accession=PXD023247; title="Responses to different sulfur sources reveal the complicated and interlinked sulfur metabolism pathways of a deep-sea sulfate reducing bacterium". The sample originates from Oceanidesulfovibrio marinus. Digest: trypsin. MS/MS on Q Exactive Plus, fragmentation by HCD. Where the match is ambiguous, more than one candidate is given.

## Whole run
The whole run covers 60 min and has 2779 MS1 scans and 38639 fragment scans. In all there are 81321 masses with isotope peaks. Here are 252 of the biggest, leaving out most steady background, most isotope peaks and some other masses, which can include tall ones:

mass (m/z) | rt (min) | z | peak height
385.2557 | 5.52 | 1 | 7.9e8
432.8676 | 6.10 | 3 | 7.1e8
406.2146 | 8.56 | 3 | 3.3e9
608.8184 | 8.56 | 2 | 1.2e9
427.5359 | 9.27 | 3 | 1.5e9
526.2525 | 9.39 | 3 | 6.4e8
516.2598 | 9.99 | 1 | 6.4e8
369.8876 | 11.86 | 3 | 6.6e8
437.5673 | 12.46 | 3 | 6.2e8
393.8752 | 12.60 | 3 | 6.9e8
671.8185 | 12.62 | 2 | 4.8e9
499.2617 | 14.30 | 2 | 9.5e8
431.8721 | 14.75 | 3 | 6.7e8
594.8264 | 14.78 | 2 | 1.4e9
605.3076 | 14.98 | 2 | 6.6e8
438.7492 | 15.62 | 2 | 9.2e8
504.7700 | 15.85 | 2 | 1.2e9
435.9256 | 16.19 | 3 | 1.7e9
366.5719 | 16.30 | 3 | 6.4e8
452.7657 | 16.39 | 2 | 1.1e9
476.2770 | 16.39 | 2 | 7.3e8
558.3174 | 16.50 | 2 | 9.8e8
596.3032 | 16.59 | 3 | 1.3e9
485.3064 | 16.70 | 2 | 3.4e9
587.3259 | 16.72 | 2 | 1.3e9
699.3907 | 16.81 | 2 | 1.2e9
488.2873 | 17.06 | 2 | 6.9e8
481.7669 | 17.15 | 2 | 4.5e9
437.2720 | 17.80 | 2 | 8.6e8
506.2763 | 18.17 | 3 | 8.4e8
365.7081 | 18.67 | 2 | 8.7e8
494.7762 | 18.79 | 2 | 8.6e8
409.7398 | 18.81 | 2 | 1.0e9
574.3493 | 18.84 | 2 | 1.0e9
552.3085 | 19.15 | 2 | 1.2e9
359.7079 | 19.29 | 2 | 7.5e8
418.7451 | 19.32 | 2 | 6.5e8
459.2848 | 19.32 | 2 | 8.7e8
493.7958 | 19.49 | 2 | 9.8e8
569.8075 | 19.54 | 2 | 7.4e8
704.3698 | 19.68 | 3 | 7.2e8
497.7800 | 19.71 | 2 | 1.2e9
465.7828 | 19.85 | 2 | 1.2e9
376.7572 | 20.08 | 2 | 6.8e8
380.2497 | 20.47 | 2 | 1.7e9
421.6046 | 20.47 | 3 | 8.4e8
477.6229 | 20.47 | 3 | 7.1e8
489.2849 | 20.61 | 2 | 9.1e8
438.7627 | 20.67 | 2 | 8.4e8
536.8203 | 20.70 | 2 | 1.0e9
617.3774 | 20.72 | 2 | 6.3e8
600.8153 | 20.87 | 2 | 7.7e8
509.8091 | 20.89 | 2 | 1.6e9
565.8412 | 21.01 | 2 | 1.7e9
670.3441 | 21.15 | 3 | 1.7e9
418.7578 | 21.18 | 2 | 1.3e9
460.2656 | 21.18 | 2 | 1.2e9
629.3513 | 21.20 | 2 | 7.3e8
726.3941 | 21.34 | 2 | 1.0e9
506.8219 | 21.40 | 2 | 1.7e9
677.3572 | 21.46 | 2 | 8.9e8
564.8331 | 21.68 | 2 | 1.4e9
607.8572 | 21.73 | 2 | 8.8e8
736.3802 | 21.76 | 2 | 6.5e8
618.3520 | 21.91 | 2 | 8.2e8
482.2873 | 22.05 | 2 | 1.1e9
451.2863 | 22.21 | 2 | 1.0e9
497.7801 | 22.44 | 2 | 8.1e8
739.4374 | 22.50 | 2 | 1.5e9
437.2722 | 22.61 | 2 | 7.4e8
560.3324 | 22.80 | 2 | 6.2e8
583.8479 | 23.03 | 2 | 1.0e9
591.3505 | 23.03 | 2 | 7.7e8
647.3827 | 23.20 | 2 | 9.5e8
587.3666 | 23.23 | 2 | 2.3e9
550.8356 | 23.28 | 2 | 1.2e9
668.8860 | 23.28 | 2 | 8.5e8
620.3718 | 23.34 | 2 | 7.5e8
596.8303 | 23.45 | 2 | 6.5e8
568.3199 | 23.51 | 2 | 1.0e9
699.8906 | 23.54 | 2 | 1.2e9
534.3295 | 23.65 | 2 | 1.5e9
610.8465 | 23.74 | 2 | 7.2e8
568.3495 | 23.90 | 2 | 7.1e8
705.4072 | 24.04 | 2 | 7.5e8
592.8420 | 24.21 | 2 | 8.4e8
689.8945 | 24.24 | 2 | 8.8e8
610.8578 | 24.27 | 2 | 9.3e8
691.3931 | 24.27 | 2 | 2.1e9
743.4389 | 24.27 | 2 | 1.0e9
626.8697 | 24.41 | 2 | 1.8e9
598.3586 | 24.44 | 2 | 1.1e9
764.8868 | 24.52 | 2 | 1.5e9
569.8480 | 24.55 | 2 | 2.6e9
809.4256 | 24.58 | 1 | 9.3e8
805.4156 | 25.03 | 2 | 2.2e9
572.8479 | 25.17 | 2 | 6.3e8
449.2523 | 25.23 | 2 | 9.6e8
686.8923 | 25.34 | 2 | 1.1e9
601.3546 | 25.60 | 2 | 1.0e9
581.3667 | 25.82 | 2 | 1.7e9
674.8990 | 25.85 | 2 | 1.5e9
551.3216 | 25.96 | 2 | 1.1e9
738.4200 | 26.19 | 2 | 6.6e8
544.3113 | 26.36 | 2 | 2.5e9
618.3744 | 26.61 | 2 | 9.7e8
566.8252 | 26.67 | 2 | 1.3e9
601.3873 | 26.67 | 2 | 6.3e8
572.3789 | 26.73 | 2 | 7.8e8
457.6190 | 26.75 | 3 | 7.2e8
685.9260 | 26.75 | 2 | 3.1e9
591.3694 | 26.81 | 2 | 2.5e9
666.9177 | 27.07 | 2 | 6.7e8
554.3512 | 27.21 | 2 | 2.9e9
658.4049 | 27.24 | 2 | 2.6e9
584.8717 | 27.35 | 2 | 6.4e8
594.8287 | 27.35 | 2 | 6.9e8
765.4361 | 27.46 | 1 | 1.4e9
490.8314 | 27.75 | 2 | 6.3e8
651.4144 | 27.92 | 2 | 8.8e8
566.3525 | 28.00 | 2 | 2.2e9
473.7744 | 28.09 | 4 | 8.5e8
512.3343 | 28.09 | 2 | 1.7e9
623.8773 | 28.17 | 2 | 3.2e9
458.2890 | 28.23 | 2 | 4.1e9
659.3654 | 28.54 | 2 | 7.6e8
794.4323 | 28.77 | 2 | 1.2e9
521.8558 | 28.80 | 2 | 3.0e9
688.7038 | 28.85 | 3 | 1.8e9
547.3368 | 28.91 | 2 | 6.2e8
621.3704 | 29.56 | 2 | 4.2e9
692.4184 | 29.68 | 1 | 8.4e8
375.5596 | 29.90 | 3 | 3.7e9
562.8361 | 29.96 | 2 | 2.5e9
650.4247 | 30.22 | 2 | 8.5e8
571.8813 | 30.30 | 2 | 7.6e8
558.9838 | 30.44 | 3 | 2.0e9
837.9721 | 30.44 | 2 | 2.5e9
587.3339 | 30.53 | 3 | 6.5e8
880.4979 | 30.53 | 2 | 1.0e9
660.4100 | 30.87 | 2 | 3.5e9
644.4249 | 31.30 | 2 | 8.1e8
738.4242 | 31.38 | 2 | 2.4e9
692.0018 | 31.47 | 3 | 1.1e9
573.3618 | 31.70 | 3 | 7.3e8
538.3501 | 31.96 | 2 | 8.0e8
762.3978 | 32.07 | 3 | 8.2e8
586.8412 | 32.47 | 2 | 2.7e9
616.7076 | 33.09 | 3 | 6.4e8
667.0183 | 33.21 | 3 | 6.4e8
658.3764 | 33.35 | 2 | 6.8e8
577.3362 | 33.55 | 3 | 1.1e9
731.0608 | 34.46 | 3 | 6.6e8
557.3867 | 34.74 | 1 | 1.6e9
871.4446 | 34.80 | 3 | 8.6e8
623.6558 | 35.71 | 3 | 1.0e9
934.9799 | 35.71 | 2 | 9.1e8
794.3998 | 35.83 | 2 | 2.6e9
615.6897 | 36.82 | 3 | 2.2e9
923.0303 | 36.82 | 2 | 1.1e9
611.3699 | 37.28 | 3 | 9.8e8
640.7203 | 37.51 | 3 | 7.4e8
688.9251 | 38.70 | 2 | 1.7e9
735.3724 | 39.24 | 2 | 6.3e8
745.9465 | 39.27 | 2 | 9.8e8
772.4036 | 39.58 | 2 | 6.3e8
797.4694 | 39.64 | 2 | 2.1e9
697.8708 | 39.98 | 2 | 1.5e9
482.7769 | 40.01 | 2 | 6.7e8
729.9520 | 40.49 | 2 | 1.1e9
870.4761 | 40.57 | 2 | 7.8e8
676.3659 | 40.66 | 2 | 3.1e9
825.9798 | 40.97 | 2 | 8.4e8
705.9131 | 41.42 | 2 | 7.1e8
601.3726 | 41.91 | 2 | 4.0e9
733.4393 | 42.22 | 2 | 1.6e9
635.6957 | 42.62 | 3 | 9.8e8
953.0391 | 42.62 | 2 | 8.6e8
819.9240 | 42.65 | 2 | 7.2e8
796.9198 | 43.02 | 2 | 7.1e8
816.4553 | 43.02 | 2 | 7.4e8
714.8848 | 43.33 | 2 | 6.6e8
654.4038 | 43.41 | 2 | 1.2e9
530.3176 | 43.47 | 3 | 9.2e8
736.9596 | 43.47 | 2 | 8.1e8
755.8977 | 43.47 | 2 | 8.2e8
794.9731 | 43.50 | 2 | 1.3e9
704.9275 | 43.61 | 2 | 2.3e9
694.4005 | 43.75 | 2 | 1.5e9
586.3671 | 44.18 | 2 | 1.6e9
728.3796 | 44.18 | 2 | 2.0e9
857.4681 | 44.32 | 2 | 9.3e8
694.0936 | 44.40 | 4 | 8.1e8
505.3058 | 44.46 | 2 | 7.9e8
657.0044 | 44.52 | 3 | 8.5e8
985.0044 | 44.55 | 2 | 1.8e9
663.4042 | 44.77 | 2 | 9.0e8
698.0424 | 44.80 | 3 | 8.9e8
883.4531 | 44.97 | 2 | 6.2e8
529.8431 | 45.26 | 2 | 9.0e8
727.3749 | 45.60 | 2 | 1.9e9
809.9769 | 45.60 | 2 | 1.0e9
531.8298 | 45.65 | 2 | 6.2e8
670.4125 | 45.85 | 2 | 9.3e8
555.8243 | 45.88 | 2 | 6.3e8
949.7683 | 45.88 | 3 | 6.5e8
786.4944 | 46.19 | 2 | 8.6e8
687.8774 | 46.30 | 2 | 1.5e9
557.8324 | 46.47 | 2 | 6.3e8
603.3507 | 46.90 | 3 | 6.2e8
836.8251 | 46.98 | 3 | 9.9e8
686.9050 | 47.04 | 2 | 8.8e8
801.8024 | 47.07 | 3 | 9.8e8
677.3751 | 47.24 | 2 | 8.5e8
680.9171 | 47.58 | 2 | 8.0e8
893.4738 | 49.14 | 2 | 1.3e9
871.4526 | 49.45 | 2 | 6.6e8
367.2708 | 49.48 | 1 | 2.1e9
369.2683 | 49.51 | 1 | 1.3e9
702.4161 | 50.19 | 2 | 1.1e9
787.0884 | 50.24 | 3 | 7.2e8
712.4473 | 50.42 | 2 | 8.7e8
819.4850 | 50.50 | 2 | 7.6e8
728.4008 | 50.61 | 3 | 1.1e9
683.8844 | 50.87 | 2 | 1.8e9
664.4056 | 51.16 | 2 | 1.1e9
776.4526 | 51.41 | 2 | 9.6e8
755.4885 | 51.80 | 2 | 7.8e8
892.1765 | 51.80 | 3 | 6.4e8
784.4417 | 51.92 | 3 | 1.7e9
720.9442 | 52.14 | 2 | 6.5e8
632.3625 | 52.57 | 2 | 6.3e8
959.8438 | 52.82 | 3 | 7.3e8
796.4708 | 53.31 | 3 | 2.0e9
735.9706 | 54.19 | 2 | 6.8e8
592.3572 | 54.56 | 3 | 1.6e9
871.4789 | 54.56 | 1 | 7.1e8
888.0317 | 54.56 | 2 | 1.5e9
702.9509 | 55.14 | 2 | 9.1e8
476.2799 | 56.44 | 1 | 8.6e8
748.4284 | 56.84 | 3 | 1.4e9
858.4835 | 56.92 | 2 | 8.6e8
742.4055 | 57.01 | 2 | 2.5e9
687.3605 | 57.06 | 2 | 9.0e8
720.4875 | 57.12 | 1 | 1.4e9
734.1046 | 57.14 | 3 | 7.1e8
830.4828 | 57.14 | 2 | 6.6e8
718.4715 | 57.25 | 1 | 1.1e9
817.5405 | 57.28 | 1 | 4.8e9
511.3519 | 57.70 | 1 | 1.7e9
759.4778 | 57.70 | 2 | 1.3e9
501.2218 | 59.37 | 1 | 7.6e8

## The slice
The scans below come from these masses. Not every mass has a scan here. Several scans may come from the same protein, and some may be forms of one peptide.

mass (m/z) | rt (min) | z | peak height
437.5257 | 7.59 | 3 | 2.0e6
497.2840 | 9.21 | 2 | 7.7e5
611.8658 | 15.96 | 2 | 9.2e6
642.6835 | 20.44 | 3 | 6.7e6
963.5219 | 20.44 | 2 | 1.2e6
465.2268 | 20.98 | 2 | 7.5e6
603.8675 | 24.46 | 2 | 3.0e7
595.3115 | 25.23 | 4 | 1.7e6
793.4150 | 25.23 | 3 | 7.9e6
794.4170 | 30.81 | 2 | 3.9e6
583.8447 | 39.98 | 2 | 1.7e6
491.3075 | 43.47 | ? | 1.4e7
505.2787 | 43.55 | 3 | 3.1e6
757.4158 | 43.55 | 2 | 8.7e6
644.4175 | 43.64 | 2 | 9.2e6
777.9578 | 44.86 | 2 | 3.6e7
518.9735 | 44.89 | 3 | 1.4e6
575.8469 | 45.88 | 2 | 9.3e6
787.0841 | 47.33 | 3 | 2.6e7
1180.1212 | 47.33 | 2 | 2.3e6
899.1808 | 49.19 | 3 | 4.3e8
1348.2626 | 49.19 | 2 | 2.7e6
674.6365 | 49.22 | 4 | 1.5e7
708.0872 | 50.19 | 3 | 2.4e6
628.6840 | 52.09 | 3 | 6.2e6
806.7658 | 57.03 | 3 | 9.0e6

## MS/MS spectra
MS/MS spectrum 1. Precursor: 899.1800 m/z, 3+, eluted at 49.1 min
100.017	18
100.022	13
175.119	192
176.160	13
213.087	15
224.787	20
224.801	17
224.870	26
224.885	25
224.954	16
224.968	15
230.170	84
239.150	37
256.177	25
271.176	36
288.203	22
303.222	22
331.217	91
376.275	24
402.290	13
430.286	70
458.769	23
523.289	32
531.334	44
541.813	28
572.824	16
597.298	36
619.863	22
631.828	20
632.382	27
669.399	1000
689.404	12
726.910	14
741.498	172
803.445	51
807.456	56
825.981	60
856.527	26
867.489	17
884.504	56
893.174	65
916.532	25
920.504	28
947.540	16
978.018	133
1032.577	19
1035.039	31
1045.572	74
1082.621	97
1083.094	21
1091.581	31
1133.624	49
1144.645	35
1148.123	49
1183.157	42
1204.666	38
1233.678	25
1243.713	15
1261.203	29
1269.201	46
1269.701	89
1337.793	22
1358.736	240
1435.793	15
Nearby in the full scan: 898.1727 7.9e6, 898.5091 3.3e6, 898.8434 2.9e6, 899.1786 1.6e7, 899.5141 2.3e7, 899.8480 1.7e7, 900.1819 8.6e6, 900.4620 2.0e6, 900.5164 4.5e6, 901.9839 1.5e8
Assignments: 175.119 -> y(1) | 288.203 -> y(2) | 741.498 -> y(6) | 856.527 -> y(7) | 1082.621 -> y(9) | 541.813 -> y(9)++ | 619.863 -> y(10)++ | 1337.793 -> y(11) | 669.399 -> y(11)++ | 726.910 -> y(12)++ | 825.981 -> y(14)++ | 1032.577 -> y(18)++ | 1083.094 -> y(19)++ | 1133.624 -> y(20)++ | 1183.157 -> y(21)++ | 331.217 -> b(1) | 430.286 -> b(2) | 531.334 -> b(3) | 632.382 -> b(4) | 689.404 -> b(5) | 803.445 -> b(6) | 916.532 -> b(7) | 1045.572 -> b(8) | 1144.645 -> b(9) | 1243.713 -> b(10) | 1358.736 -> b(11) | 807.456 -> b(13)++ | 920.504 -> b(15)++ | 978.018 -> b(16)++ | 1035.039 -> b(17)++ | 1091.581 -> b(18)++ | 1148.123 -> b(19)++ | 1204.666 -> b(20)++ | 1261.203 -> b(21)++ | 271.176 -> y(2)-NH3 | 1435.793 -> y(12)-NH3 | 303.222 -> a(1) | 402.290 -> a(2) | 893.174 -> parent-H2O+++ | 256.177 -> int. VR | 230.170 -> tag ion
Interpretation: (+229.16)-TVTTGNLEVVDVRPEDNLLIIR (secure, 99%)
Source protein: Large ribosomal subunit protein uL3 (rplC, A0A6P1ZDV1)

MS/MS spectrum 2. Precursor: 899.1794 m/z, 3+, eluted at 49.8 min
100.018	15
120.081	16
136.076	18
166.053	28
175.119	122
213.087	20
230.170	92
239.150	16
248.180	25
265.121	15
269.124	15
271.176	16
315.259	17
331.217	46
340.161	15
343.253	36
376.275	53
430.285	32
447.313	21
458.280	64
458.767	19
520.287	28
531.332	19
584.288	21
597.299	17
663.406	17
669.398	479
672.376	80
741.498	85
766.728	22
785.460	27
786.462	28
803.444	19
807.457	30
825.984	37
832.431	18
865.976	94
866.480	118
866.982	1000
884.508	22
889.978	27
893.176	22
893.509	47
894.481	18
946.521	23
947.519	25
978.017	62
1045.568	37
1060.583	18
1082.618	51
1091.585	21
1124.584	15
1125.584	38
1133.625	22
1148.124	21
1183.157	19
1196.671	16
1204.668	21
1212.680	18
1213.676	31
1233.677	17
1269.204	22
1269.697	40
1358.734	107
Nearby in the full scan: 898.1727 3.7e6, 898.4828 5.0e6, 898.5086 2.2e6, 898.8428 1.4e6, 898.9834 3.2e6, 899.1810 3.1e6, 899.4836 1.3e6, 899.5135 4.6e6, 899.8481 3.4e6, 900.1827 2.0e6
Same precursor as scan 1. The peaks in common include scan 1's b(20)++, y(1), y(6), y(9), y(11)++, y(14)++, y(20)++ and y(21)++.
Assignments: 175.119 -> y(1) | 741.498 -> y(6) | 1082.618 -> y(9) | 669.398 -> y(11)++ | 825.984 -> y(14)++ | 1133.625 -> y(20)++ | 1183.157 -> y(21)++ | 331.217 -> b(1) | 430.285 -> b(2) | 531.332 -> b(3) | 803.444 -> b(6) | 1045.568 -> b(8) | 1358.734 -> b(11) | 807.457 -> b(13)++ | 978.017 -> b(16)++ | 1091.585 -> b(18)++ | 1148.124 -> b(19)++ | 1204.668 -> b(20)++ | 271.176 -> y(2)-NH3 | 893.176 -> parent-H2O+++ | 893.509 -> parent-NH3+++ | 230.170 -> tag ion
Interpretation: (+229.16)-TVTTGNLEVVDVRPEDNLLIIR (secure, 99%)
Source protein: Large ribosomal subunit protein uL3 (rplC, A0A6P1ZDV1)

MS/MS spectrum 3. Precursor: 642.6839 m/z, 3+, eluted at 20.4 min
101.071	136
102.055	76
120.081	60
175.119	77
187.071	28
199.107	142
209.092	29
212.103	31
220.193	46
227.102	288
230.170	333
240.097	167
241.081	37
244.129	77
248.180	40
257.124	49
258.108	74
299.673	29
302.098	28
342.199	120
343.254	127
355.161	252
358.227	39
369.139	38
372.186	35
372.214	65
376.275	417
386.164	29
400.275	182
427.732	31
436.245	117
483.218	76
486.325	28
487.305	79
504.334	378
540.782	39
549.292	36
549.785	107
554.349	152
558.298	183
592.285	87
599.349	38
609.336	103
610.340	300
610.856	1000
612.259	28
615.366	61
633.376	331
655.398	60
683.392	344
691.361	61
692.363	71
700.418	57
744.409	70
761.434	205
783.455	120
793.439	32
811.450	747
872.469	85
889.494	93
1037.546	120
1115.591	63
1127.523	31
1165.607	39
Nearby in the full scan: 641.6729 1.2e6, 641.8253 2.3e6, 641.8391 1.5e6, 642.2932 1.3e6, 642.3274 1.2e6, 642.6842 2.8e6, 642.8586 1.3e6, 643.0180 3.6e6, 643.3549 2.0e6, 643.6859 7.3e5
Assignments: 376.275 -> y(1) | 504.334 -> y(2) | 633.376 -> y(3) | 761.434 -> y(4) | 889.494 -> y(5) | 1115.591 -> y(7) | 558.298 -> y(7)++ | 343.254 -> b(1) | 400.275 -> b(2) | 554.349 -> b(4) | 683.392 -> b(5) | 811.450 -> b(6) | 1037.546 -> b(8) | 1165.607 -> b(9) | 486.325 -> y(2)-H2O | 487.305 -> y(2)-NH3 | 615.366 -> y(3)-H2O | 744.409 -> y(4)-NH3 | 372.214 -> y(4)-H2O++ | 872.469 -> y(5)-NH3 | 436.245 -> y(5)-H2O++ | 549.292 -> y(7)-H2O++ | 549.785 -> y(7)-NH3++ | 793.439 -> b(6)-H2O | 655.398 -> a(5) | 783.455 -> a(6) | 187.071 -> int. GE | 199.107 -> int. PE-CO | 209.092 -> int. PE-H2O | 212.103 -> int. GPG | 227.102 -> int. PE | 240.097 -> int. EQ-H2O | 257.124 -> int. QQ | 258.108 -> int. EQ | 355.161 -> int. EQP | 386.164 -> int. EQQ | 483.218 -> int. QPEQ | 612.259 -> int. PEQQE | 101.071 -> immonium Q | 102.055 -> immonium E | 230.170 -> tag ion
Interpretation: (+229.16)-LGPGEQPEQQEQK(+229.16) (secure, 99%)
Source protein: Type IV pilus assembly protein PilM (DQK91_13395, A0A6P1ZGK6)

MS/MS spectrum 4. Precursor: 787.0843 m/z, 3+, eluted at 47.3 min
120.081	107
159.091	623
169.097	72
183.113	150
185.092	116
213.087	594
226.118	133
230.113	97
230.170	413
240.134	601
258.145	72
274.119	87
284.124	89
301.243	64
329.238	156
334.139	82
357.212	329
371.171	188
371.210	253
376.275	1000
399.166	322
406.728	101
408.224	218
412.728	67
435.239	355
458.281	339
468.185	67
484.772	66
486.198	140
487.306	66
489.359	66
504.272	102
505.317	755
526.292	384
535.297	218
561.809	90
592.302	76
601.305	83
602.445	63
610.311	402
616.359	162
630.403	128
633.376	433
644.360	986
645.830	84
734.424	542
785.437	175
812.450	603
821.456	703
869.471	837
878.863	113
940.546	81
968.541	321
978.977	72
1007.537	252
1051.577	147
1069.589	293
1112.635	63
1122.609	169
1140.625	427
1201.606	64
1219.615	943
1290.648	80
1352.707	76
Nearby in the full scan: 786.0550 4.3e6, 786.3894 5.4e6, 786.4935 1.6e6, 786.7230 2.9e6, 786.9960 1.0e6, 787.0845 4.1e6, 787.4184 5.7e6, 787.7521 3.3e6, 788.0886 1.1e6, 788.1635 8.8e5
Assignments: 376.275 -> y(1) | 505.317 -> y(2) | 633.376 -> y(3) | 734.424 -> y(4) | 821.456 -> y(5) | 1007.537 -> y(6) | 504.272 -> y(6)++ | 1219.615 -> y(8) | 610.311 -> y(8)++ | 1290.648 -> y(9) | 645.830 -> y(9)++ | 329.238 -> b(1) | 458.281 -> b(2) | 644.360 -> b(3) | 812.450 -> b(5) | 869.471 -> b(6) | 968.541 -> b(7) | 1069.589 -> b(8) | 1140.625 -> b(9) | 1352.707 -> b(11) | 487.306 -> y(2)-H2O | 1201.606 -> y(8)-H2O | 601.305 -> y(8)-H2O++ | 1051.577 -> b(8)-H2O | 1122.609 -> b(9)-H2O | 301.243 -> a(1) | 940.546 -> a(7) | 1112.635 -> a(9) | 169.097 -> int. PA | 185.092 -> int. PD-CO | 213.087 -> int. PD | 226.118 -> int. PAG | 230.113 -> int. TQ | 240.134 -> int. GVT-H2O | 258.145 -> int. GVT | 274.119 -> int. WS | 284.124 -> int. APD | 399.166 -> int. PDW | 486.198 -> int. PDWS | 159.091 -> immonium W | 230.170 -> tag ion
Interpretation: (+229.16)-VEWPAGVTAPDWSTQEK(+229.16) (secure, 99%)
Source protein: DNA ligase (ligA, A0ABX6ND56)

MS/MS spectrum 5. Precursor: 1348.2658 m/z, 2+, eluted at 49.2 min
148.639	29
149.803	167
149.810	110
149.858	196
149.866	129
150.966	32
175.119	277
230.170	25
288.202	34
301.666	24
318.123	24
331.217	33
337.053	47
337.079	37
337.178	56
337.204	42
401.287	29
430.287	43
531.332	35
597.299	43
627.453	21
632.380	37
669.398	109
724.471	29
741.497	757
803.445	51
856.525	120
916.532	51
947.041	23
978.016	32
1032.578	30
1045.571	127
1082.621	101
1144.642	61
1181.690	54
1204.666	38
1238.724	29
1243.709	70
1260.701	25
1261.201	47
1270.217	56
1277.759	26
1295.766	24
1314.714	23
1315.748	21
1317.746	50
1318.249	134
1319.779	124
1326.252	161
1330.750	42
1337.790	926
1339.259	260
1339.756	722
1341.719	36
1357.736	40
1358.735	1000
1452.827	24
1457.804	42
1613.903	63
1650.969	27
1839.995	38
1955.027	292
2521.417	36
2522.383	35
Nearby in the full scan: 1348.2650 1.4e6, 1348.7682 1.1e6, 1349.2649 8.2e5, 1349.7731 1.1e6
Same neutral mass as scan 2, at another charge. The peaks in common include scan 2's b(8), b(11), b(16)++, b(20)++, y(1), y(6), y(9) and y(11)++.
Assignments: 175.119 -> y(1) | 288.202 -> y(2) | 401.287 -> y(3) | 627.453 -> y(5) | 741.497 -> y(6) | 856.525 -> y(7) | 1082.621 -> y(9) | 1238.724 -> y(10) | 1337.790 -> y(11) | 669.398 -> y(11)++ | 1452.827 -> y(12) | 947.041 -> y(16)++ | 1032.578 -> y(18)++ | 331.217 -> b(1) | 430.287 -> b(2) | 531.332 -> b(3) | 632.380 -> b(4) | 803.445 -> b(6) | 916.532 -> b(7) | 1045.571 -> b(8) | 1144.642 -> b(9) | 1243.709 -> b(10) | 1358.735 -> b(11) | 1457.804 -> b(12) | 1613.903 -> b(13) | 1839.995 -> b(15) | 1955.027 -> b(16) | 978.016 -> b(16)++ | 1204.666 -> b(20)++ | 2521.417 -> b(21) | 1261.201 -> b(21)++ | 724.471 -> y(6)-NH3 | 1319.779 -> y(11)-H2O | 1341.719 -> b(11)-NH3 | 1339.259 -> parent-H2O++ | 1339.756 -> parent-NH3++ | 230.170 -> tag ion
Interpretation: (+229.16)-TVTTGNLEVVDVRPEDNLLIIR (secure, 99%)
Source protein: Large ribosomal subunit protein uL3 (rplC, A0A6P1ZDV1)

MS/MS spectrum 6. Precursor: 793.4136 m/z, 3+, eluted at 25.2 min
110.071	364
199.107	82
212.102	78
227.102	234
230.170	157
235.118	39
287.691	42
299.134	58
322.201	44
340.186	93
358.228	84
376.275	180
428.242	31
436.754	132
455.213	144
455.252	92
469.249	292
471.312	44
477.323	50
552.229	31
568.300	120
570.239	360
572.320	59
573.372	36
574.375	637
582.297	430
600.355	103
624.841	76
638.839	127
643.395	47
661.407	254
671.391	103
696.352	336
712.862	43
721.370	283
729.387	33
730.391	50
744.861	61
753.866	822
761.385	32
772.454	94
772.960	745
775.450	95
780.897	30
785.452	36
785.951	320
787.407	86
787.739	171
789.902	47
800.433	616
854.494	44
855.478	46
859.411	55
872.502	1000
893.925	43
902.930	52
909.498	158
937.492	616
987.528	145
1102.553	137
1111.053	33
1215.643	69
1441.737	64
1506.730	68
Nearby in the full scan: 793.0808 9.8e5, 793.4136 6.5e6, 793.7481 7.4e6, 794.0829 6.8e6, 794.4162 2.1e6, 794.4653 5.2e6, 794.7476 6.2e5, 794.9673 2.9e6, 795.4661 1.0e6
Assignments: 376.275 -> y(1) | 477.323 -> y(2) | 574.375 -> y(3) | 287.691 -> y(3)++ | 661.407 -> y(4) | 775.450 -> y(5) | 872.502 -> y(6) | 436.754 -> y(6)++ | 987.528 -> y(7) | 1102.553 -> y(8) | 1215.643 -> y(9) | 1441.737 -> y(11) | 721.370 -> y(11)++ | 789.902 -> y(12)++ | 358.228 -> b(1) | 471.312 -> b(2) | 600.355 -> b(3) | 671.391 -> b(4) | 800.433 -> b(5) | 937.492 -> b(6) | 469.249 -> b(6)++ | 582.297 -> b(8)++ | 638.839 -> b(9)++ | 696.352 -> b(10)++ | 1506.730 -> b(11) | 753.866 -> b(11)++ | 859.411 -> b(13)++ | 902.930 -> b(14)++ | 643.395 -> y(4)-H2O | 322.201 -> y(4)-H2O++ | 854.494 -> y(6)-H2O | 855.478 -> y(6)-NH3 | 428.242 -> y(6)-NH3++ | 712.862 -> y(11)-NH3++ | 780.897 -> y(12)-H2O++ | 744.861 -> b(11)-H2O++ | 893.925 -> b(14)-H2O++ | 909.498 -> a(6) | 787.407 -> parent-H2O+++ | 787.739 -> parent-NH3+++ | 199.107 -> int. PT | 212.102 -> int. PN | 227.102 -> int. PE | 235.118 -> int. HP | 299.134 -> int. PNS | 340.186 -> int. PEL | 455.213 -> int. PELD | 570.239 -> int. PELDD | 110.071 -> immonium H | 230.170 -> tag ion
Interpretation: (+229.16)-QLEAEHPELDDPNSPTK(+229.16) (secure, 99%)
Source protein: DNA ligase (ligA, A0ABX6ND56)

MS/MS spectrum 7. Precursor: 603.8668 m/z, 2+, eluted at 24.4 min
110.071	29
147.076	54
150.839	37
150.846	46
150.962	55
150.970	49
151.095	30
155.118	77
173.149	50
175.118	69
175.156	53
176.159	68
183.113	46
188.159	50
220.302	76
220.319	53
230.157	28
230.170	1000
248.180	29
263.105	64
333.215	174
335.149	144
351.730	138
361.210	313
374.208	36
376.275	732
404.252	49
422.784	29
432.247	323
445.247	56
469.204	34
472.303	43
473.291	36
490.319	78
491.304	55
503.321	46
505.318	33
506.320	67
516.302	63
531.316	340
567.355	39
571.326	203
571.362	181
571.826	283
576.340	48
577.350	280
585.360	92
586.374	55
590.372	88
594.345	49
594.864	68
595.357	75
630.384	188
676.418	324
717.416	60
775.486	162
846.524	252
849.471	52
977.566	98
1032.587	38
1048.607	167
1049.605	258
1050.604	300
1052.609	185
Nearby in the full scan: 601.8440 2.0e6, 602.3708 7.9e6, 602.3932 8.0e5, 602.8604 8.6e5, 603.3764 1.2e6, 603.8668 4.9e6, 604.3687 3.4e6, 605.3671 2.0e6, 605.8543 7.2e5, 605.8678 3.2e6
Assignments: 376.275 -> y(1) | 490.319 -> y(2) | 577.350 -> y(3) | 676.418 -> y(4) | 775.486 -> y(5) | 846.524 -> y(6) | 361.210 -> b(1) | 432.247 -> b(2) | 531.316 -> b(3) | 630.384 -> b(4) | 717.416 -> b(5) | 473.291 -> y(2)-NH3 | 333.215 -> a(1) | 404.252 -> a(2) | 503.321 -> a(3) | 594.864 -> parent-H2O++ | 595.357 -> parent-NH3++ | 230.170 -> tag ion
Interpretation: (+229.16)-MAVVSNK(+229.16) (secure, 99%)
Source protein: phosphoglycolate phosphatase (E8L03_13645, A0ABX6NGZ7)

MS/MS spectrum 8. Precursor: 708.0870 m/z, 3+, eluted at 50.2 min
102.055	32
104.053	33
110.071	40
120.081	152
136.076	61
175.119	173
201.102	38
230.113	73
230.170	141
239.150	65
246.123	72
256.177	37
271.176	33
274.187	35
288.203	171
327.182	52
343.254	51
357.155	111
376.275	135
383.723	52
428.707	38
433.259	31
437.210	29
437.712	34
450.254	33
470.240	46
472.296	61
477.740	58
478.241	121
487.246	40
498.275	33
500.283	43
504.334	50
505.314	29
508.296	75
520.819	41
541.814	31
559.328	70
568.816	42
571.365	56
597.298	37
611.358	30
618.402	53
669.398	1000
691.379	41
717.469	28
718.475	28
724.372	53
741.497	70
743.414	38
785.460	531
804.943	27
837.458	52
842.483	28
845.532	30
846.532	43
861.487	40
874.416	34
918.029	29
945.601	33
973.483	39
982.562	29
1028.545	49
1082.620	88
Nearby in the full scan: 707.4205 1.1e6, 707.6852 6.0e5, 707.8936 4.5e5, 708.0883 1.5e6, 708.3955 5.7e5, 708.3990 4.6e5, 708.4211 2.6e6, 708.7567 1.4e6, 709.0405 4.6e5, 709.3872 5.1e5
Relative to scan 2, this peptide measures about 573.28 Da lighter. Recurring here: that scan's y(1), y(6), y(9) and y(11)++. Shifted by that mass, divided by the ion's charge: scan 2's b(8) to 472.296 (b(2) here), b(11) to 785.460 (b(5) here), b(13)++ to 520.819 (b(7)++ here), b(16)++ to 691.379 (b(10)++ here), b(18)++ to 804.943 (b(12)++ here).
Assignments: 175.119 -> y(1) | 288.203 -> y(2) | 741.497 -> y(6) | 1082.620 -> y(9) | 541.814 -> y(9)++ | 669.398 -> y(11)++ | 343.254 -> b(1) | 472.296 -> b(2) | 571.365 -> b(3) | 785.460 -> b(5) | 520.819 -> b(7)++ | 691.379 -> b(10)++ | 804.943 -> b(12)++ | 861.487 -> b(13)++ | 918.029 -> b(14)++ | 271.176 -> y(2)-NH3 | 256.177 -> int. VR | 102.055 -> immonium E | 230.170 -> tag ion
Interpretation: (+229.16)-LEVVDVRPEDNLLIIR (secure, 99%)
Source protein: Large ribosomal subunit protein uL3 (rplC, A0A6P1ZDV1)

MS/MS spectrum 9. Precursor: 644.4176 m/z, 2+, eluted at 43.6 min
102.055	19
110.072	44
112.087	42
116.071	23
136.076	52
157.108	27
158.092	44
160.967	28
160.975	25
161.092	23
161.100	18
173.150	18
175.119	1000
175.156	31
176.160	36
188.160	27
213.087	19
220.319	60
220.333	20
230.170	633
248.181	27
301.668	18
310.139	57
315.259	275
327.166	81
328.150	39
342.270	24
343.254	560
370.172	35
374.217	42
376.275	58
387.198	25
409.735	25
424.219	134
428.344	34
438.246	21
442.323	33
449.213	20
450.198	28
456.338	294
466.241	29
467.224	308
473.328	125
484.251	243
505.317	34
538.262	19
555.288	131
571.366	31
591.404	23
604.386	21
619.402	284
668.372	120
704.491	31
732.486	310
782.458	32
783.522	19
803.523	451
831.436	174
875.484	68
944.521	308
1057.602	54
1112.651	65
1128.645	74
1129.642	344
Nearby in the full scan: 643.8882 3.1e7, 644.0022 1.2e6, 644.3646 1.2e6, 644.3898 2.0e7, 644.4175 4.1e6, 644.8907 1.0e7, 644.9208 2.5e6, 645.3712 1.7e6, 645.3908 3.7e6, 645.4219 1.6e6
Assignments: 376.275 -> y(1) | 505.317 -> y(2) | 604.386 -> y(3) | 343.254 -> b(1) | 442.323 -> b(2) | 571.366 -> b(3) | 783.522 -> b(5) | 315.259 -> a(1) | 102.055 -> immonium E | 230.170 -> tag ion
Interpretation: (+229.16)-LVELVEK(+229.16) (probable, 90%)
Source protein: Endonuclease (DQK91_07380, A0A6P1ZM34)
Likely interfering peptide: (+229.16)-ILYLAPPDR/2 at m/z 643.89, with 175.119 -> y(1) | 387.198 -> y(3) | 456.338 -> b(2) | 484.251 -> y(4) | 555.288 -> y(5) | 619.402 -> b(3) | 668.372 -> y(6) | 732.486 -> b(4) | 803.523 -> b(5) | 831.436 -> y(7) | 944.521 -> y(8) | 1112.651 -> b(8)

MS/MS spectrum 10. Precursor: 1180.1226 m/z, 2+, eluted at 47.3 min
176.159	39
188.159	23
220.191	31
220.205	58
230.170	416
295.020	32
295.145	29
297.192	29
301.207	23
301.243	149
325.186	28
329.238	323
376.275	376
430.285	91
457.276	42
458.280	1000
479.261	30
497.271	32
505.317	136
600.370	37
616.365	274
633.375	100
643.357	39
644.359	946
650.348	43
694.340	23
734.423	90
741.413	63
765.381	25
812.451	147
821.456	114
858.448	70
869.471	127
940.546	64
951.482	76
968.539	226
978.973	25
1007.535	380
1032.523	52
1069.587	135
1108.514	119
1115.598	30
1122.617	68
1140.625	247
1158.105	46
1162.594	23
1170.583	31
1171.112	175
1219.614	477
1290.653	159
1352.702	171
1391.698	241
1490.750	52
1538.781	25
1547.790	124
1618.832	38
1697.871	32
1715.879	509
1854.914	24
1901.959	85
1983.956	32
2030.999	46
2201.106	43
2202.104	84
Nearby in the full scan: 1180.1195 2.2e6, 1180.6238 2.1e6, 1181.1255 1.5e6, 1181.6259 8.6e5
The same neutral mass as scan 4, in a different charge state and at about the same time. The peaks in common include scan 4's y(1), y(2), y(3), y(4), y(5), y(6), y(8) and y(9).
Assignments: 376.275 -> y(1) | 505.317 -> y(2) | 633.375 -> y(3) | 734.423 -> y(4) | 821.456 -> y(5) | 1007.535 -> y(6) | 1219.614 -> y(8) | 1290.653 -> y(9) | 1391.698 -> y(10) | 1547.790 -> y(12) | 1618.832 -> y(13) | 1715.879 -> y(14) | 858.448 -> y(14)++ | 1901.959 -> y(15) | 951.482 -> y(15)++ | 2030.999 -> y(16) | 329.238 -> b(1) | 458.280 -> b(2) | 644.359 -> b(3) | 741.413 -> b(4) | 812.451 -> b(5) | 869.471 -> b(6) | 968.539 -> b(7) | 1069.587 -> b(8) | 1140.625 -> b(9) | 1352.702 -> b(11) | 1538.781 -> b(12) | 1854.914 -> b(15) | 1983.956 -> b(16) | 1697.871 -> y(14)-H2O | 1122.617 -> b(9)-H2O | 301.243 -> a(1) | 430.285 -> a(2) | 616.365 -> a(3) | 940.546 -> a(7) | 1171.112 -> parent-H2O++ | 325.186 -> int. PAGV | 497.271 -> int. PAGVTA | 230.170 -> tag ion
Interpretation: (+229.16)-VEWPAGVTAPDWSTQEK(+229.16) (secure, 99%)
Source protein: DNA ligase (ligA, A0ABX6ND56)

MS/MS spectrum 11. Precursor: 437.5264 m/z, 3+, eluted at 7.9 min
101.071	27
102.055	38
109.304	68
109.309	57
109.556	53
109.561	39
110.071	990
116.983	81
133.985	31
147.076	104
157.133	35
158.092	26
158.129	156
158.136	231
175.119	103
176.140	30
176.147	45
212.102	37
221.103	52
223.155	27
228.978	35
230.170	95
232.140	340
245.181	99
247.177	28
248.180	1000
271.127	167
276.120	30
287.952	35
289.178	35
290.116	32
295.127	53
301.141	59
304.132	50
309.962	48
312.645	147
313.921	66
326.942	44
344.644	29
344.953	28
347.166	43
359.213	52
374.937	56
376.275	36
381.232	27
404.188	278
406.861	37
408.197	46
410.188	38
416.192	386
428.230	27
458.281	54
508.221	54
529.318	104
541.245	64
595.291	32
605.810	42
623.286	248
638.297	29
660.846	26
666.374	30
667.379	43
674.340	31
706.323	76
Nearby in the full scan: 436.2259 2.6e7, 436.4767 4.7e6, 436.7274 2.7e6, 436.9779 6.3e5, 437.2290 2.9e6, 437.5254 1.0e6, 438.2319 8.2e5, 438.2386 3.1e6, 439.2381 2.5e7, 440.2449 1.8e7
Assignments: nothing assigned
Interpretation: unassigned

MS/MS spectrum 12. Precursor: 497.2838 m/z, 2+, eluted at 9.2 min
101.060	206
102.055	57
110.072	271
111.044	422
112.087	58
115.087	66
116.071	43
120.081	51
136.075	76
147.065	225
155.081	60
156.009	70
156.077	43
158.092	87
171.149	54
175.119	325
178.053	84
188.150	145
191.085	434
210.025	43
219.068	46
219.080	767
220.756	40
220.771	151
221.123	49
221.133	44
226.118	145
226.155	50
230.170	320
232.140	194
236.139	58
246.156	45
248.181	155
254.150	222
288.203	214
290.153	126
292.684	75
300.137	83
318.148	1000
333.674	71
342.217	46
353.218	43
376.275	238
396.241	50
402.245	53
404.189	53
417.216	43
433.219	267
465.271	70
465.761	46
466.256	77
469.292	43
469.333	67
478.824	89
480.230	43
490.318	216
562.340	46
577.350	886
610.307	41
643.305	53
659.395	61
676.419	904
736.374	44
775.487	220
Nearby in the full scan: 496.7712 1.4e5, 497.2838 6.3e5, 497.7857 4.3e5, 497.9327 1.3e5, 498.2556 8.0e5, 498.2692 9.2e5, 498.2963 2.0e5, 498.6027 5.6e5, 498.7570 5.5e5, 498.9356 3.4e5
Relative to scan 7, this peptide measures about 213.17 Da lighter. The peaks in common include that scan's y(1), y(2), y(3), y(4) and y(5). Shifted by that mass: that scan's b(2) to 219.080, b(3) to 318.148, b(4) to 417.216.
Assignments: 376.275 -> y(1) | 490.318 -> y(2) | 577.350 -> y(3) | 676.419 -> y(4) | 775.487 -> y(5) | 219.080 -> b(2) | 318.148 -> b(3) | 417.216 -> b(4) | 659.395 -> y(4)-NH3 | 155.081 -> b(2)-CH4SO | 254.150 -> b(3)-CH4SO | 300.137 -> b(3)-H2O | 353.218 -> b(4)-CH4SO | 191.085 -> a(2) | 290.153 -> a(3) | 230.170 -> tag ion
Interpretation: M(+15.99)AVVSNK(+229.16) (secure, 98%)
Source protein: phosphoglycolate phosphatase (E8L03_13645, A0ABX6NGZ7)

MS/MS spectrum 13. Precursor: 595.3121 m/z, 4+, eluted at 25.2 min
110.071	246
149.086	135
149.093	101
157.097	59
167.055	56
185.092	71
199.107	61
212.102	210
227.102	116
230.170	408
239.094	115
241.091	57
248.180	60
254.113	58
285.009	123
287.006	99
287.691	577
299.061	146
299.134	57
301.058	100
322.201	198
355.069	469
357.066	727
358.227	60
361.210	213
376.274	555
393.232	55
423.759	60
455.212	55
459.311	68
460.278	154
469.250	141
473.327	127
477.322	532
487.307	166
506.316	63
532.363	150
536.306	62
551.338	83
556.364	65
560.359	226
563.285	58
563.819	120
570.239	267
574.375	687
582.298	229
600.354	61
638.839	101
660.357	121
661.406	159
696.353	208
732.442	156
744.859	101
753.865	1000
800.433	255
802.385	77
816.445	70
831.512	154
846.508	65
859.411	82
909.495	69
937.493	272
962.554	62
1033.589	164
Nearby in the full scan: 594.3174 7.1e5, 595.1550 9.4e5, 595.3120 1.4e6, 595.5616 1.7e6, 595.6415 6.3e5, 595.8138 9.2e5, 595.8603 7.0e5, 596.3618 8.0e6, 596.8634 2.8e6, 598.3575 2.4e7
Same neutral mass as scan 6, in a different charge state and at about the same time. Recurring here: scan 6's b(10)++, b(11)++, b(13)++, y(1), y(2), y(3), y(3)++ and y(4).
Assignments: 376.274 -> y(1) | 477.322 -> y(2) | 574.375 -> y(3) | 287.691 -> y(3)++ | 661.406 -> y(4) | 358.227 -> b(1) | 600.354 -> b(3) | 800.433 -> b(5) | 937.493 -> b(6) | 469.250 -> b(6)++ | 582.298 -> b(8)++ | 638.839 -> b(9)++ | 696.353 -> b(10)++ | 753.865 -> b(11)++ | 802.385 -> b(12)++ | 859.411 -> b(13)++ | 459.311 -> y(2)-H2O | 556.364 -> y(3)-H2O | 322.201 -> y(4)-H2O++ | 744.859 -> b(11)-H2O++ | 909.495 -> a(6) | 157.097 -> int. SP-CO | 185.092 -> int. SP | 199.107 -> int. PT | 212.102 -> int. PN | 227.102 -> int. PE | 299.134 -> int. PNS | 455.212 -> int. PELD | 570.239 -> int. PELDD | 110.071 -> immonium H | 230.170 -> tag ion
Interpretation: (+229.16)-QLEAEHPELDDPNSPTK(+229.16) (secure, 99%)
Source protein: DNA ligase (ligA, A0ABX6ND56)

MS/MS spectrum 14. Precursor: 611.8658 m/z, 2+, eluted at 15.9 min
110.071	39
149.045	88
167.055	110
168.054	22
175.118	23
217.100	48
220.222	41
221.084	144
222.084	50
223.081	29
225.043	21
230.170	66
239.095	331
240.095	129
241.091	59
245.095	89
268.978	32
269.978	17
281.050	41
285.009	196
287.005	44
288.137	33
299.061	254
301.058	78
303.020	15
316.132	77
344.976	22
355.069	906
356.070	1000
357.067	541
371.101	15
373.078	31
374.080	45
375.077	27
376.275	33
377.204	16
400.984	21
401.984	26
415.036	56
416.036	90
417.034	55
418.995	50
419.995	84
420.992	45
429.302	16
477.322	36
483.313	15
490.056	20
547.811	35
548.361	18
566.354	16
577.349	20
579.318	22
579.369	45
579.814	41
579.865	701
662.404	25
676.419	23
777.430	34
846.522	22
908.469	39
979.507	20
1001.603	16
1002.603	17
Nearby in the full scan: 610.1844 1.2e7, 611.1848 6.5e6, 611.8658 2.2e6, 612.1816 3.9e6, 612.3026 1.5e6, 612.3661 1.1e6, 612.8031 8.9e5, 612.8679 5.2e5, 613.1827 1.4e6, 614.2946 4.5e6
Relative to scan 12, the neutral mass is about 229.16 Da heavier. The peaks in common include that scan's y(1), y(3) and y(4).
Assignments: 376.275 -> y(1) | 577.349 -> y(3) | 676.419 -> y(4) | 846.522 -> y(6) | 377.204 -> b(1) | 483.313 -> b(3)-CH4SO | 579.865 -> parent-CH4SO++ | 230.170 -> tag ion
Interpretation: (+229.16)-M(+15.99)AVVSNK(+229.16) (probable, 90%)
Source protein: phosphoglycolate phosphatase (E8L03_13645, A0ABX6NGZ7)

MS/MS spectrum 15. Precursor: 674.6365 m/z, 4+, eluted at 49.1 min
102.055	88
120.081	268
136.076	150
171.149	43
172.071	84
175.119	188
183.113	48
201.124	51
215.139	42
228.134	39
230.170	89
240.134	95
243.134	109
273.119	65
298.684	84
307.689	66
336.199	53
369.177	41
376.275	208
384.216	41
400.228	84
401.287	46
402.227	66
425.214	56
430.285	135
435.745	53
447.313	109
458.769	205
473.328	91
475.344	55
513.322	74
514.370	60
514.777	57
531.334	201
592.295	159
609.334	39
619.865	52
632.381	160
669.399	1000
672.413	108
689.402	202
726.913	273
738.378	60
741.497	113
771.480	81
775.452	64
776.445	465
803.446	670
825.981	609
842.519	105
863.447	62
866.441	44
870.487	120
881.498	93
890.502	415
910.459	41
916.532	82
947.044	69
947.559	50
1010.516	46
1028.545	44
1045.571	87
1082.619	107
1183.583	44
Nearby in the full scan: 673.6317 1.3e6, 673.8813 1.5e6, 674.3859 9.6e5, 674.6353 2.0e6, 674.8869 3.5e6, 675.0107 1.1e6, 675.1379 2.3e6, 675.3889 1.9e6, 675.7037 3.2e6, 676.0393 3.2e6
Same neutral mass as scan 5, at another charge and at about the same time. Shared peaks include that scan's b(7), b(8), y(1), y(3), y(6), y(9), y(11)++ and y(16)++.
Assignments: 175.119 -> y(1) | 401.287 -> y(3) | 514.370 -> y(4) | 741.497 -> y(6) | 1082.619 -> y(9) | 619.865 -> y(10)++ | 669.399 -> y(11)++ | 726.913 -> y(12)++ | 776.445 -> y(13)++ | 825.981 -> y(14)++ | 890.502 -> y(15)++ | 947.044 -> y(16)++ | 430.285 -> b(2) | 531.334 -> b(3) | 632.381 -> b(4) | 689.402 -> b(5) | 803.446 -> b(6) | 916.532 -> b(7) | 1045.571 -> b(8) | 881.498 -> y(15)-H2O++ | 513.322 -> b(3)-H2O | 1028.545 -> b(8)-NH3 | 775.452 -> a(6) | 172.071 -> int. GN | 183.113 -> int. VT-H2O | 201.124 -> int. VT | 215.139 -> int. LE-CO | 228.134 -> int. NL | 243.134 -> int. LE | 273.119 -> int. TGN | 102.055 -> immonium E | 230.170 -> tag ion
Interpretation: (+229.16)-TVTTGNLEVVDVRPEDNLLIIR (secure, 99%)
Source protein: Large ribosomal subunit protein uL3 (rplC, A0A6P1ZDV1)

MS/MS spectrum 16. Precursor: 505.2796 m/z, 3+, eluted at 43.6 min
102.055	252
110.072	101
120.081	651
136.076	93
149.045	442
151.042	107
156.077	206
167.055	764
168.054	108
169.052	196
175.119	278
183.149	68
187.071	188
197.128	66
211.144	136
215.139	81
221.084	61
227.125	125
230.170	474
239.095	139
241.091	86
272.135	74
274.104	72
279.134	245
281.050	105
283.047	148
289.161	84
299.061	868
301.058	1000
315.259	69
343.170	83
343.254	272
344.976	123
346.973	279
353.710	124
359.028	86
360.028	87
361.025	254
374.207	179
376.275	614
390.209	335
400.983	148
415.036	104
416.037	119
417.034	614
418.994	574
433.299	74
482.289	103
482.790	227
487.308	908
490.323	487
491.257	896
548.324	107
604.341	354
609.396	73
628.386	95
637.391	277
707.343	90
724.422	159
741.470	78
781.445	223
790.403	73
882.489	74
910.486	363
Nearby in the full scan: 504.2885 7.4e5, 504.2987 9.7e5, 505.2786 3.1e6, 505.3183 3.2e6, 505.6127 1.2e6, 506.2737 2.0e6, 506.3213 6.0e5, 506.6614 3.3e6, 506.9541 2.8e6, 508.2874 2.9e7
Assignments: 175.119 -> y(1) | 289.161 -> y(2) | 390.209 -> y(3) | 491.257 -> y(4) | 604.341 -> y(5) | 790.403 -> y(7) | 343.254 -> b(1) | 490.323 -> b(2) | 637.391 -> b(3) | 724.422 -> b(4) | 781.445 -> b(5) | 910.486 -> b(6) | 272.135 -> y(2)-NH3 | 315.259 -> a(1) | 609.396 -> a(3) | 882.489 -> a(6) | 274.104 -> int. SGE | 102.055 -> immonium E | 120.081 -> immonium F | 230.170 -> tag ion
Interpretation: (+229.16)-IFFSGEITTNR (secure, 99%)
Source protein: Type IV pilus assembly protein PilM (DQK91_13395, A0A6P1ZGK6)

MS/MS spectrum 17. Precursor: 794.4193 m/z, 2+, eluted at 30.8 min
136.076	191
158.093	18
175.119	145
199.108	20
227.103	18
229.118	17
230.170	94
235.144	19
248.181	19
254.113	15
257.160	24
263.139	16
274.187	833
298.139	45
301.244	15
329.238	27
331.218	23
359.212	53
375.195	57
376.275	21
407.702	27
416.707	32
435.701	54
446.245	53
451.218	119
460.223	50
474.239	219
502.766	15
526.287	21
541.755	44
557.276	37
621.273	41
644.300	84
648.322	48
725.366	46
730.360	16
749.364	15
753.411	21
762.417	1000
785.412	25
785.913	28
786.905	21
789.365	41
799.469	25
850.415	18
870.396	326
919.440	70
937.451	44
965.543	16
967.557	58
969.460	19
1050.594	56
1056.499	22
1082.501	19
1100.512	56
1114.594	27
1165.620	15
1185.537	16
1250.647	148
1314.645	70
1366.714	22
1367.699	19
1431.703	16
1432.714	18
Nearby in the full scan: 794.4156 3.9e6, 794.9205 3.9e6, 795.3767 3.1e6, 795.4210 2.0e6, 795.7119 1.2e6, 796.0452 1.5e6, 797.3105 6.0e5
Assignments: 175.119 -> y(1) | 274.187 -> y(2) | 799.469 -> y(7) | 967.557 -> y(9) | 1114.594 -> y(10) | 359.212 -> b(1) | 474.239 -> b(2) | 621.273 -> b(3) | 789.365 -> b(5) | 1314.645 -> b(10) | 158.093 -> y(1)-NH3 | 257.160 -> y(2)-NH3 | 1050.594 -> y(10)-CH4SO | 1165.620 -> y(11)-CH4SO | 557.276 -> b(3)-CH4SO | 725.366 -> b(5)-CH4SO | 969.460 -> b(7)-H2O | 1250.647 -> b(10)-CH4SO | 331.218 -> a(1) | 446.245 -> a(2) | 762.417 -> parent-CH4SO++ | 785.412 -> parent-H2O++ | 526.287 -> int. PTVLD | 230.170 -> tag ion | 785.913 -> parent-H2O++ iso1
Interpretation: (+229.16)-EDM(+15.99)PAPTVLDVR (secure, 99%)
Source protein: DNA ligase (ligA, A0ABX6ND56)
Likely interfering peptide: (+229.16)-M(+15.99)DGVTTSYVESVPEGPDAER/3 at m/z 795.38, with 644.300 -> y(6) | 648.322 -> b(4) | 850.415 -> b(6) | 870.396 -> y(8) | 937.451 -> b(7) | 1056.499 -> y(10) | 1100.512 -> b(8) | 1185.537 -> y(11)

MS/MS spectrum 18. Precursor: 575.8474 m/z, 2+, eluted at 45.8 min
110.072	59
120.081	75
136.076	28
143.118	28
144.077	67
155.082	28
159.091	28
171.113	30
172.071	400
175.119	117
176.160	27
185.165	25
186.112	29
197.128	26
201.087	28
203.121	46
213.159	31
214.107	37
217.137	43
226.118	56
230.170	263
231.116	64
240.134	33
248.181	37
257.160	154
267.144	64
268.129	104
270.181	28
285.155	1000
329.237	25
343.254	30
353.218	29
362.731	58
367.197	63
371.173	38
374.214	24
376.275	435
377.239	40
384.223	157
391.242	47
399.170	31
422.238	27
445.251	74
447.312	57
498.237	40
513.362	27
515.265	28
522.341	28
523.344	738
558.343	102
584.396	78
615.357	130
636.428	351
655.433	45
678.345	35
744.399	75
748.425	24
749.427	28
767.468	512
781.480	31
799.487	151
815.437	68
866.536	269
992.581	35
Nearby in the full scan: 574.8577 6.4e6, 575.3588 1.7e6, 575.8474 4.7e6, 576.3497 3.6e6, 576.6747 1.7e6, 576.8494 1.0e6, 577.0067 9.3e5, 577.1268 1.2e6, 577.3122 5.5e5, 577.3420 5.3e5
Assignments: 376.275 -> y(1) | 523.344 -> y(2) | 636.428 -> y(3) | 767.468 -> y(4) | 866.536 -> y(5) | 172.071 -> b(2) | 285.155 -> b(3) | 384.223 -> b(4) | 515.265 -> b(5) | 267.144 -> b(3)-H2O | 268.129 -> b(3)-NH3 | 367.197 -> b(4)-NH3 | 498.237 -> b(5)-NH3 | 144.077 -> a(2) | 257.160 -> a(3) | 143.118 -> int. GL-CO | 171.113 -> int. GL | 185.165 -> int. LV-CO | 203.121 -> int. VM-CO | 213.159 -> int. LV | 231.116 -> int. VM | 270.181 -> int. GLV | 120.081 -> immonium F | 230.170 -> tag ion
Interpretation: NGLVMIFK(+229.16) (secure, 99%)
Source protein: Large ribosomal subunit protein uL3 (rplC, A0A6P1ZDV1)

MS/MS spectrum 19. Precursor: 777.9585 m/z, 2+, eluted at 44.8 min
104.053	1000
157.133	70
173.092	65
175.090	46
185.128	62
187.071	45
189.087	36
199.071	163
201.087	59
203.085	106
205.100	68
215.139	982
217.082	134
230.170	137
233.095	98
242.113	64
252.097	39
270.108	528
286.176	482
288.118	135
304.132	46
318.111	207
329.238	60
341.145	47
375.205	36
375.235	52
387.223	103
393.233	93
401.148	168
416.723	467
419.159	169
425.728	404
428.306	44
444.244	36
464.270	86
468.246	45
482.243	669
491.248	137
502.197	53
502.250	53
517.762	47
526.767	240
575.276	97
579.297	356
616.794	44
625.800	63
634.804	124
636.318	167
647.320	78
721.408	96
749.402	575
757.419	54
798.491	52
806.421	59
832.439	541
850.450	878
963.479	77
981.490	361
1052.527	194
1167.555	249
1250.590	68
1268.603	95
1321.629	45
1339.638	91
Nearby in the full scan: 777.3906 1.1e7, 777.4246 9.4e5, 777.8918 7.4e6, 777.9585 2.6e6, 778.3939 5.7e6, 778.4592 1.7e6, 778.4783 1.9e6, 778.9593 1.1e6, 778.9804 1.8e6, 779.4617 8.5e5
Assignments: 375.235 -> y(3) | 757.419 -> y(7) | 329.238 -> b(1) | 428.306 -> b(2) | 798.491 -> b(6) | 230.170 -> tag ion
Interpretation: (+229.16)-VVVGVDIGPDSLR (probable, 90%)
Source protein: Type IV pilus assembly protein PilM (DQK91_13395, A0A6P1ZGK6)

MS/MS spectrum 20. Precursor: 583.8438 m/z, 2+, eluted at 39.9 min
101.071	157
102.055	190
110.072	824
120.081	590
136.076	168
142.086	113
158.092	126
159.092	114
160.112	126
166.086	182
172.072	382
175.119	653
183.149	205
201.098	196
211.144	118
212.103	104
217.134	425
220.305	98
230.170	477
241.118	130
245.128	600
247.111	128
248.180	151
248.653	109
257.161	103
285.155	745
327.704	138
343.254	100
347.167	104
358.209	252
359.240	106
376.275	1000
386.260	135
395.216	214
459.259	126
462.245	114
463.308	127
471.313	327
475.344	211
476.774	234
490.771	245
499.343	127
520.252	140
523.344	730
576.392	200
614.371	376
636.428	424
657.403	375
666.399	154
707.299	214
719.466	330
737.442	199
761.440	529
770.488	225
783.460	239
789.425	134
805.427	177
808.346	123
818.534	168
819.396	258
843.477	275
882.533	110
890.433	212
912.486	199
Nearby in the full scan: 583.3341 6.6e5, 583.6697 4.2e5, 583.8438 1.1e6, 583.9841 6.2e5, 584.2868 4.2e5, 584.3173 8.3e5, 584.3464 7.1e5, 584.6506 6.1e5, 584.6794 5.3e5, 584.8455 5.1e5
Against scan 18, this peptide measures about 15.99 Da heavier. Shared peaks include that scan's b(2), b(3), y(1), y(2) and y(3). Moved by the same mass: that scan's y(4) to 783.460, y(5) to 882.533.
Assignments: 376.275 -> y(1) | 523.344 -> y(2) | 636.428 -> y(3) | 783.460 -> y(4) | 882.533 -> y(5) | 172.072 -> b(2) | 285.155 -> b(3) | 719.466 -> y(4)-CH4SO | 818.534 -> y(5)-CH4SO | 257.161 -> a(3) | 120.081 -> immonium F | 230.170 -> tag ion
Interpretation: NGLVM(+15.99)IFK(+229.16) (secure, 99%)
Source protein: Large ribosomal subunit protein uL3 (rplC, A0A6P1ZDV1)

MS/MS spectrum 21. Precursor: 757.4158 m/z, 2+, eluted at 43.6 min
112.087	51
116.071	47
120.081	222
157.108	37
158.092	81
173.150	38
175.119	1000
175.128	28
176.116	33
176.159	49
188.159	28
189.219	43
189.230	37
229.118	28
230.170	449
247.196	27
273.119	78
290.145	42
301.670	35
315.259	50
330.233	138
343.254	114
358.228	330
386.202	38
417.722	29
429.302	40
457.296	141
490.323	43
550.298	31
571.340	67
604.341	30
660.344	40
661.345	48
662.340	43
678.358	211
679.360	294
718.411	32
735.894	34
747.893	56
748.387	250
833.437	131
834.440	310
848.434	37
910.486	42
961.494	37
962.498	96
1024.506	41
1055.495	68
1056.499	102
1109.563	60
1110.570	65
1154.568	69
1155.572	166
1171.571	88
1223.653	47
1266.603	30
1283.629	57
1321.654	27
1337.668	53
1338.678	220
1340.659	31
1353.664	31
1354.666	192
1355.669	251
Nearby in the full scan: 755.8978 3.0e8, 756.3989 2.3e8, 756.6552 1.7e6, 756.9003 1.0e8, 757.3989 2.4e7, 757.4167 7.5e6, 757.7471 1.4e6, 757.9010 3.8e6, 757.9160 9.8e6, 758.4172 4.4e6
The same neutral mass as scan 16, in a different charge state and at about the same time. Shared peaks include scan 16's b(1), b(2), b(6), y(1) and y(5).
Assignments: 175.119 -> y(1) | 604.341 -> y(5) | 1024.506 -> y(9) | 1171.571 -> y(10) | 343.254 -> b(1) | 490.323 -> b(2) | 910.486 -> b(6) | 157.108 -> y(1)-H2O | 158.092 -> y(1)-NH3 | 315.259 -> a(1) | 112.087 -> immonium R-NH3 | 120.081 -> immonium F | 230.170 -> tag ion
Interpretation: (+229.16)-IFFSGEITTNR (probable, 90%)
Source protein: Type IV pilus assembly protein PilM (DQK91_13395, A0A6P1ZGK6)
Likely interfering peptide: (+229.16)-QVNFDQFLDR/2 at m/z 755.90, with 290.145 -> y(2) | 457.296 -> b(2) | 550.298 -> y(4) | 571.340 -> b(3) | 678.358 -> y(5) | 718.411 -> b(4) | 833.437 -> b(5) | 961.494 -> b(6)

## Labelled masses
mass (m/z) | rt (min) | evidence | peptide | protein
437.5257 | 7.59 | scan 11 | not assigned | -
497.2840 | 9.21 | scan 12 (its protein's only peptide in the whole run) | M(+15.99)AVVSNK(+229.16) | phosphoglycolate phosphatase (A0ABX6NGZ7) (rests on one peptide)
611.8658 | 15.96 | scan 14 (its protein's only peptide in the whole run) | (+229.16)-M(+15.99)AVVSNK(+229.16) | phosphoglycolate phosphatase (A0ABX6NGZ7) (rests on one peptide)
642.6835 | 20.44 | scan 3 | (+229.16)-LGPGEQPEQQEQK(+229.16) | Type IV pilus assembly protein PilM (A0A6P1ZGK6)
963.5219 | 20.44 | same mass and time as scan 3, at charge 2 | (+229.16)-LGPGEQPEQQEQK(+229.16) | Type IV pilus assembly protein PilM (A0A6P1ZGK6)
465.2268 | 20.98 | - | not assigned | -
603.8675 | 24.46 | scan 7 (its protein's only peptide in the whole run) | (+229.16)-MAVVSNK(+229.16) | phosphoglycolate phosphatase (A0ABX6NGZ7) (rests on one peptide)
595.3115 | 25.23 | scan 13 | (+229.16)-QLEAEHPELDDPNSPTK(+229.16) | ligA
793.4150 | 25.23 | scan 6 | (+229.16)-QLEAEHPELDDPNSPTK(+229.16) | ligA
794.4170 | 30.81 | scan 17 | (+229.16)-EDM(+15.99)PAPTVLDVR | ligA
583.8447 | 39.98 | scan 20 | NGLVM(+15.99)IFK(+229.16) | rplC
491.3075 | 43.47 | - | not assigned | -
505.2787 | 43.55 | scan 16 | (+229.16)-IFFSGEITTNR | Type IV pilus assembly protein PilM (A0A6P1ZGK6)
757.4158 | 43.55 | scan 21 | (+229.16)-IFFSGEITTNR | Type IV pilus assembly protein PilM (A0A6P1ZGK6)
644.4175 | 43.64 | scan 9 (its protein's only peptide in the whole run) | (+229.16)-LVELVEK(+229.16) | Endonuclease (A0A6P1ZM34) (rests on one peptide)
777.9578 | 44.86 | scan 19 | (+229.16)-VVVGVDIGPDSLR | Type IV pilus assembly protein PilM (A0A6P1ZGK6)
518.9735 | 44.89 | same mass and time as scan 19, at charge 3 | (+229.16)-VVVGVDIGPDSLR | Type IV pilus assembly protein PilM (A0A6P1ZGK6)
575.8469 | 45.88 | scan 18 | NGLVMIFK(+229.16) | rplC
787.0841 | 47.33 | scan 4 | (+229.16)-VEWPAGVTAPDWSTQEK(+229.16) | ligA
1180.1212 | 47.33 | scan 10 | (+229.16)-VEWPAGVTAPDWSTQEK(+229.16) | ligA
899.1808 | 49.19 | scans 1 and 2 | (+229.16)-TVTTGNLEVVDVRPEDNLLIIR | rplC
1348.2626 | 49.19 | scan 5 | (+229.16)-TVTTGNLEVVDVRPEDNLLIIR | rplC
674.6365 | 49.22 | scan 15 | (+229.16)-TVTTGNLEVVDVRPEDNLLIIR | rplC
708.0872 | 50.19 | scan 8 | (+229.16)-LEVVDVRPEDNLLIIR | rplC
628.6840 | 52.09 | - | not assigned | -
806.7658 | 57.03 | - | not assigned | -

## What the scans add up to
- Scans 1, 2, 5, 8, 15, 18 and 20: 3 peptides of Large ribosomal subunit protein uL3 (rplC, A0A6P1ZDV1). These scans cover residues 170-191 and 199-206 of its 208 residues.
- Scans 3, 16, 19 and 21: 3 peptides of Type IV pilus assembly protein PilM (DQK91_13395, A0A6P1ZGK6). These scans cover residues 65-77, 377-387 and 560-572 of its 649 residues.
- Scans 4, 6, 10, 13 and 17: 3 peptides of DNA ligase (ligA, A0ABX6ND56). These scans cover residues 50-66, 171-182 and 241-257 of its 696 residues.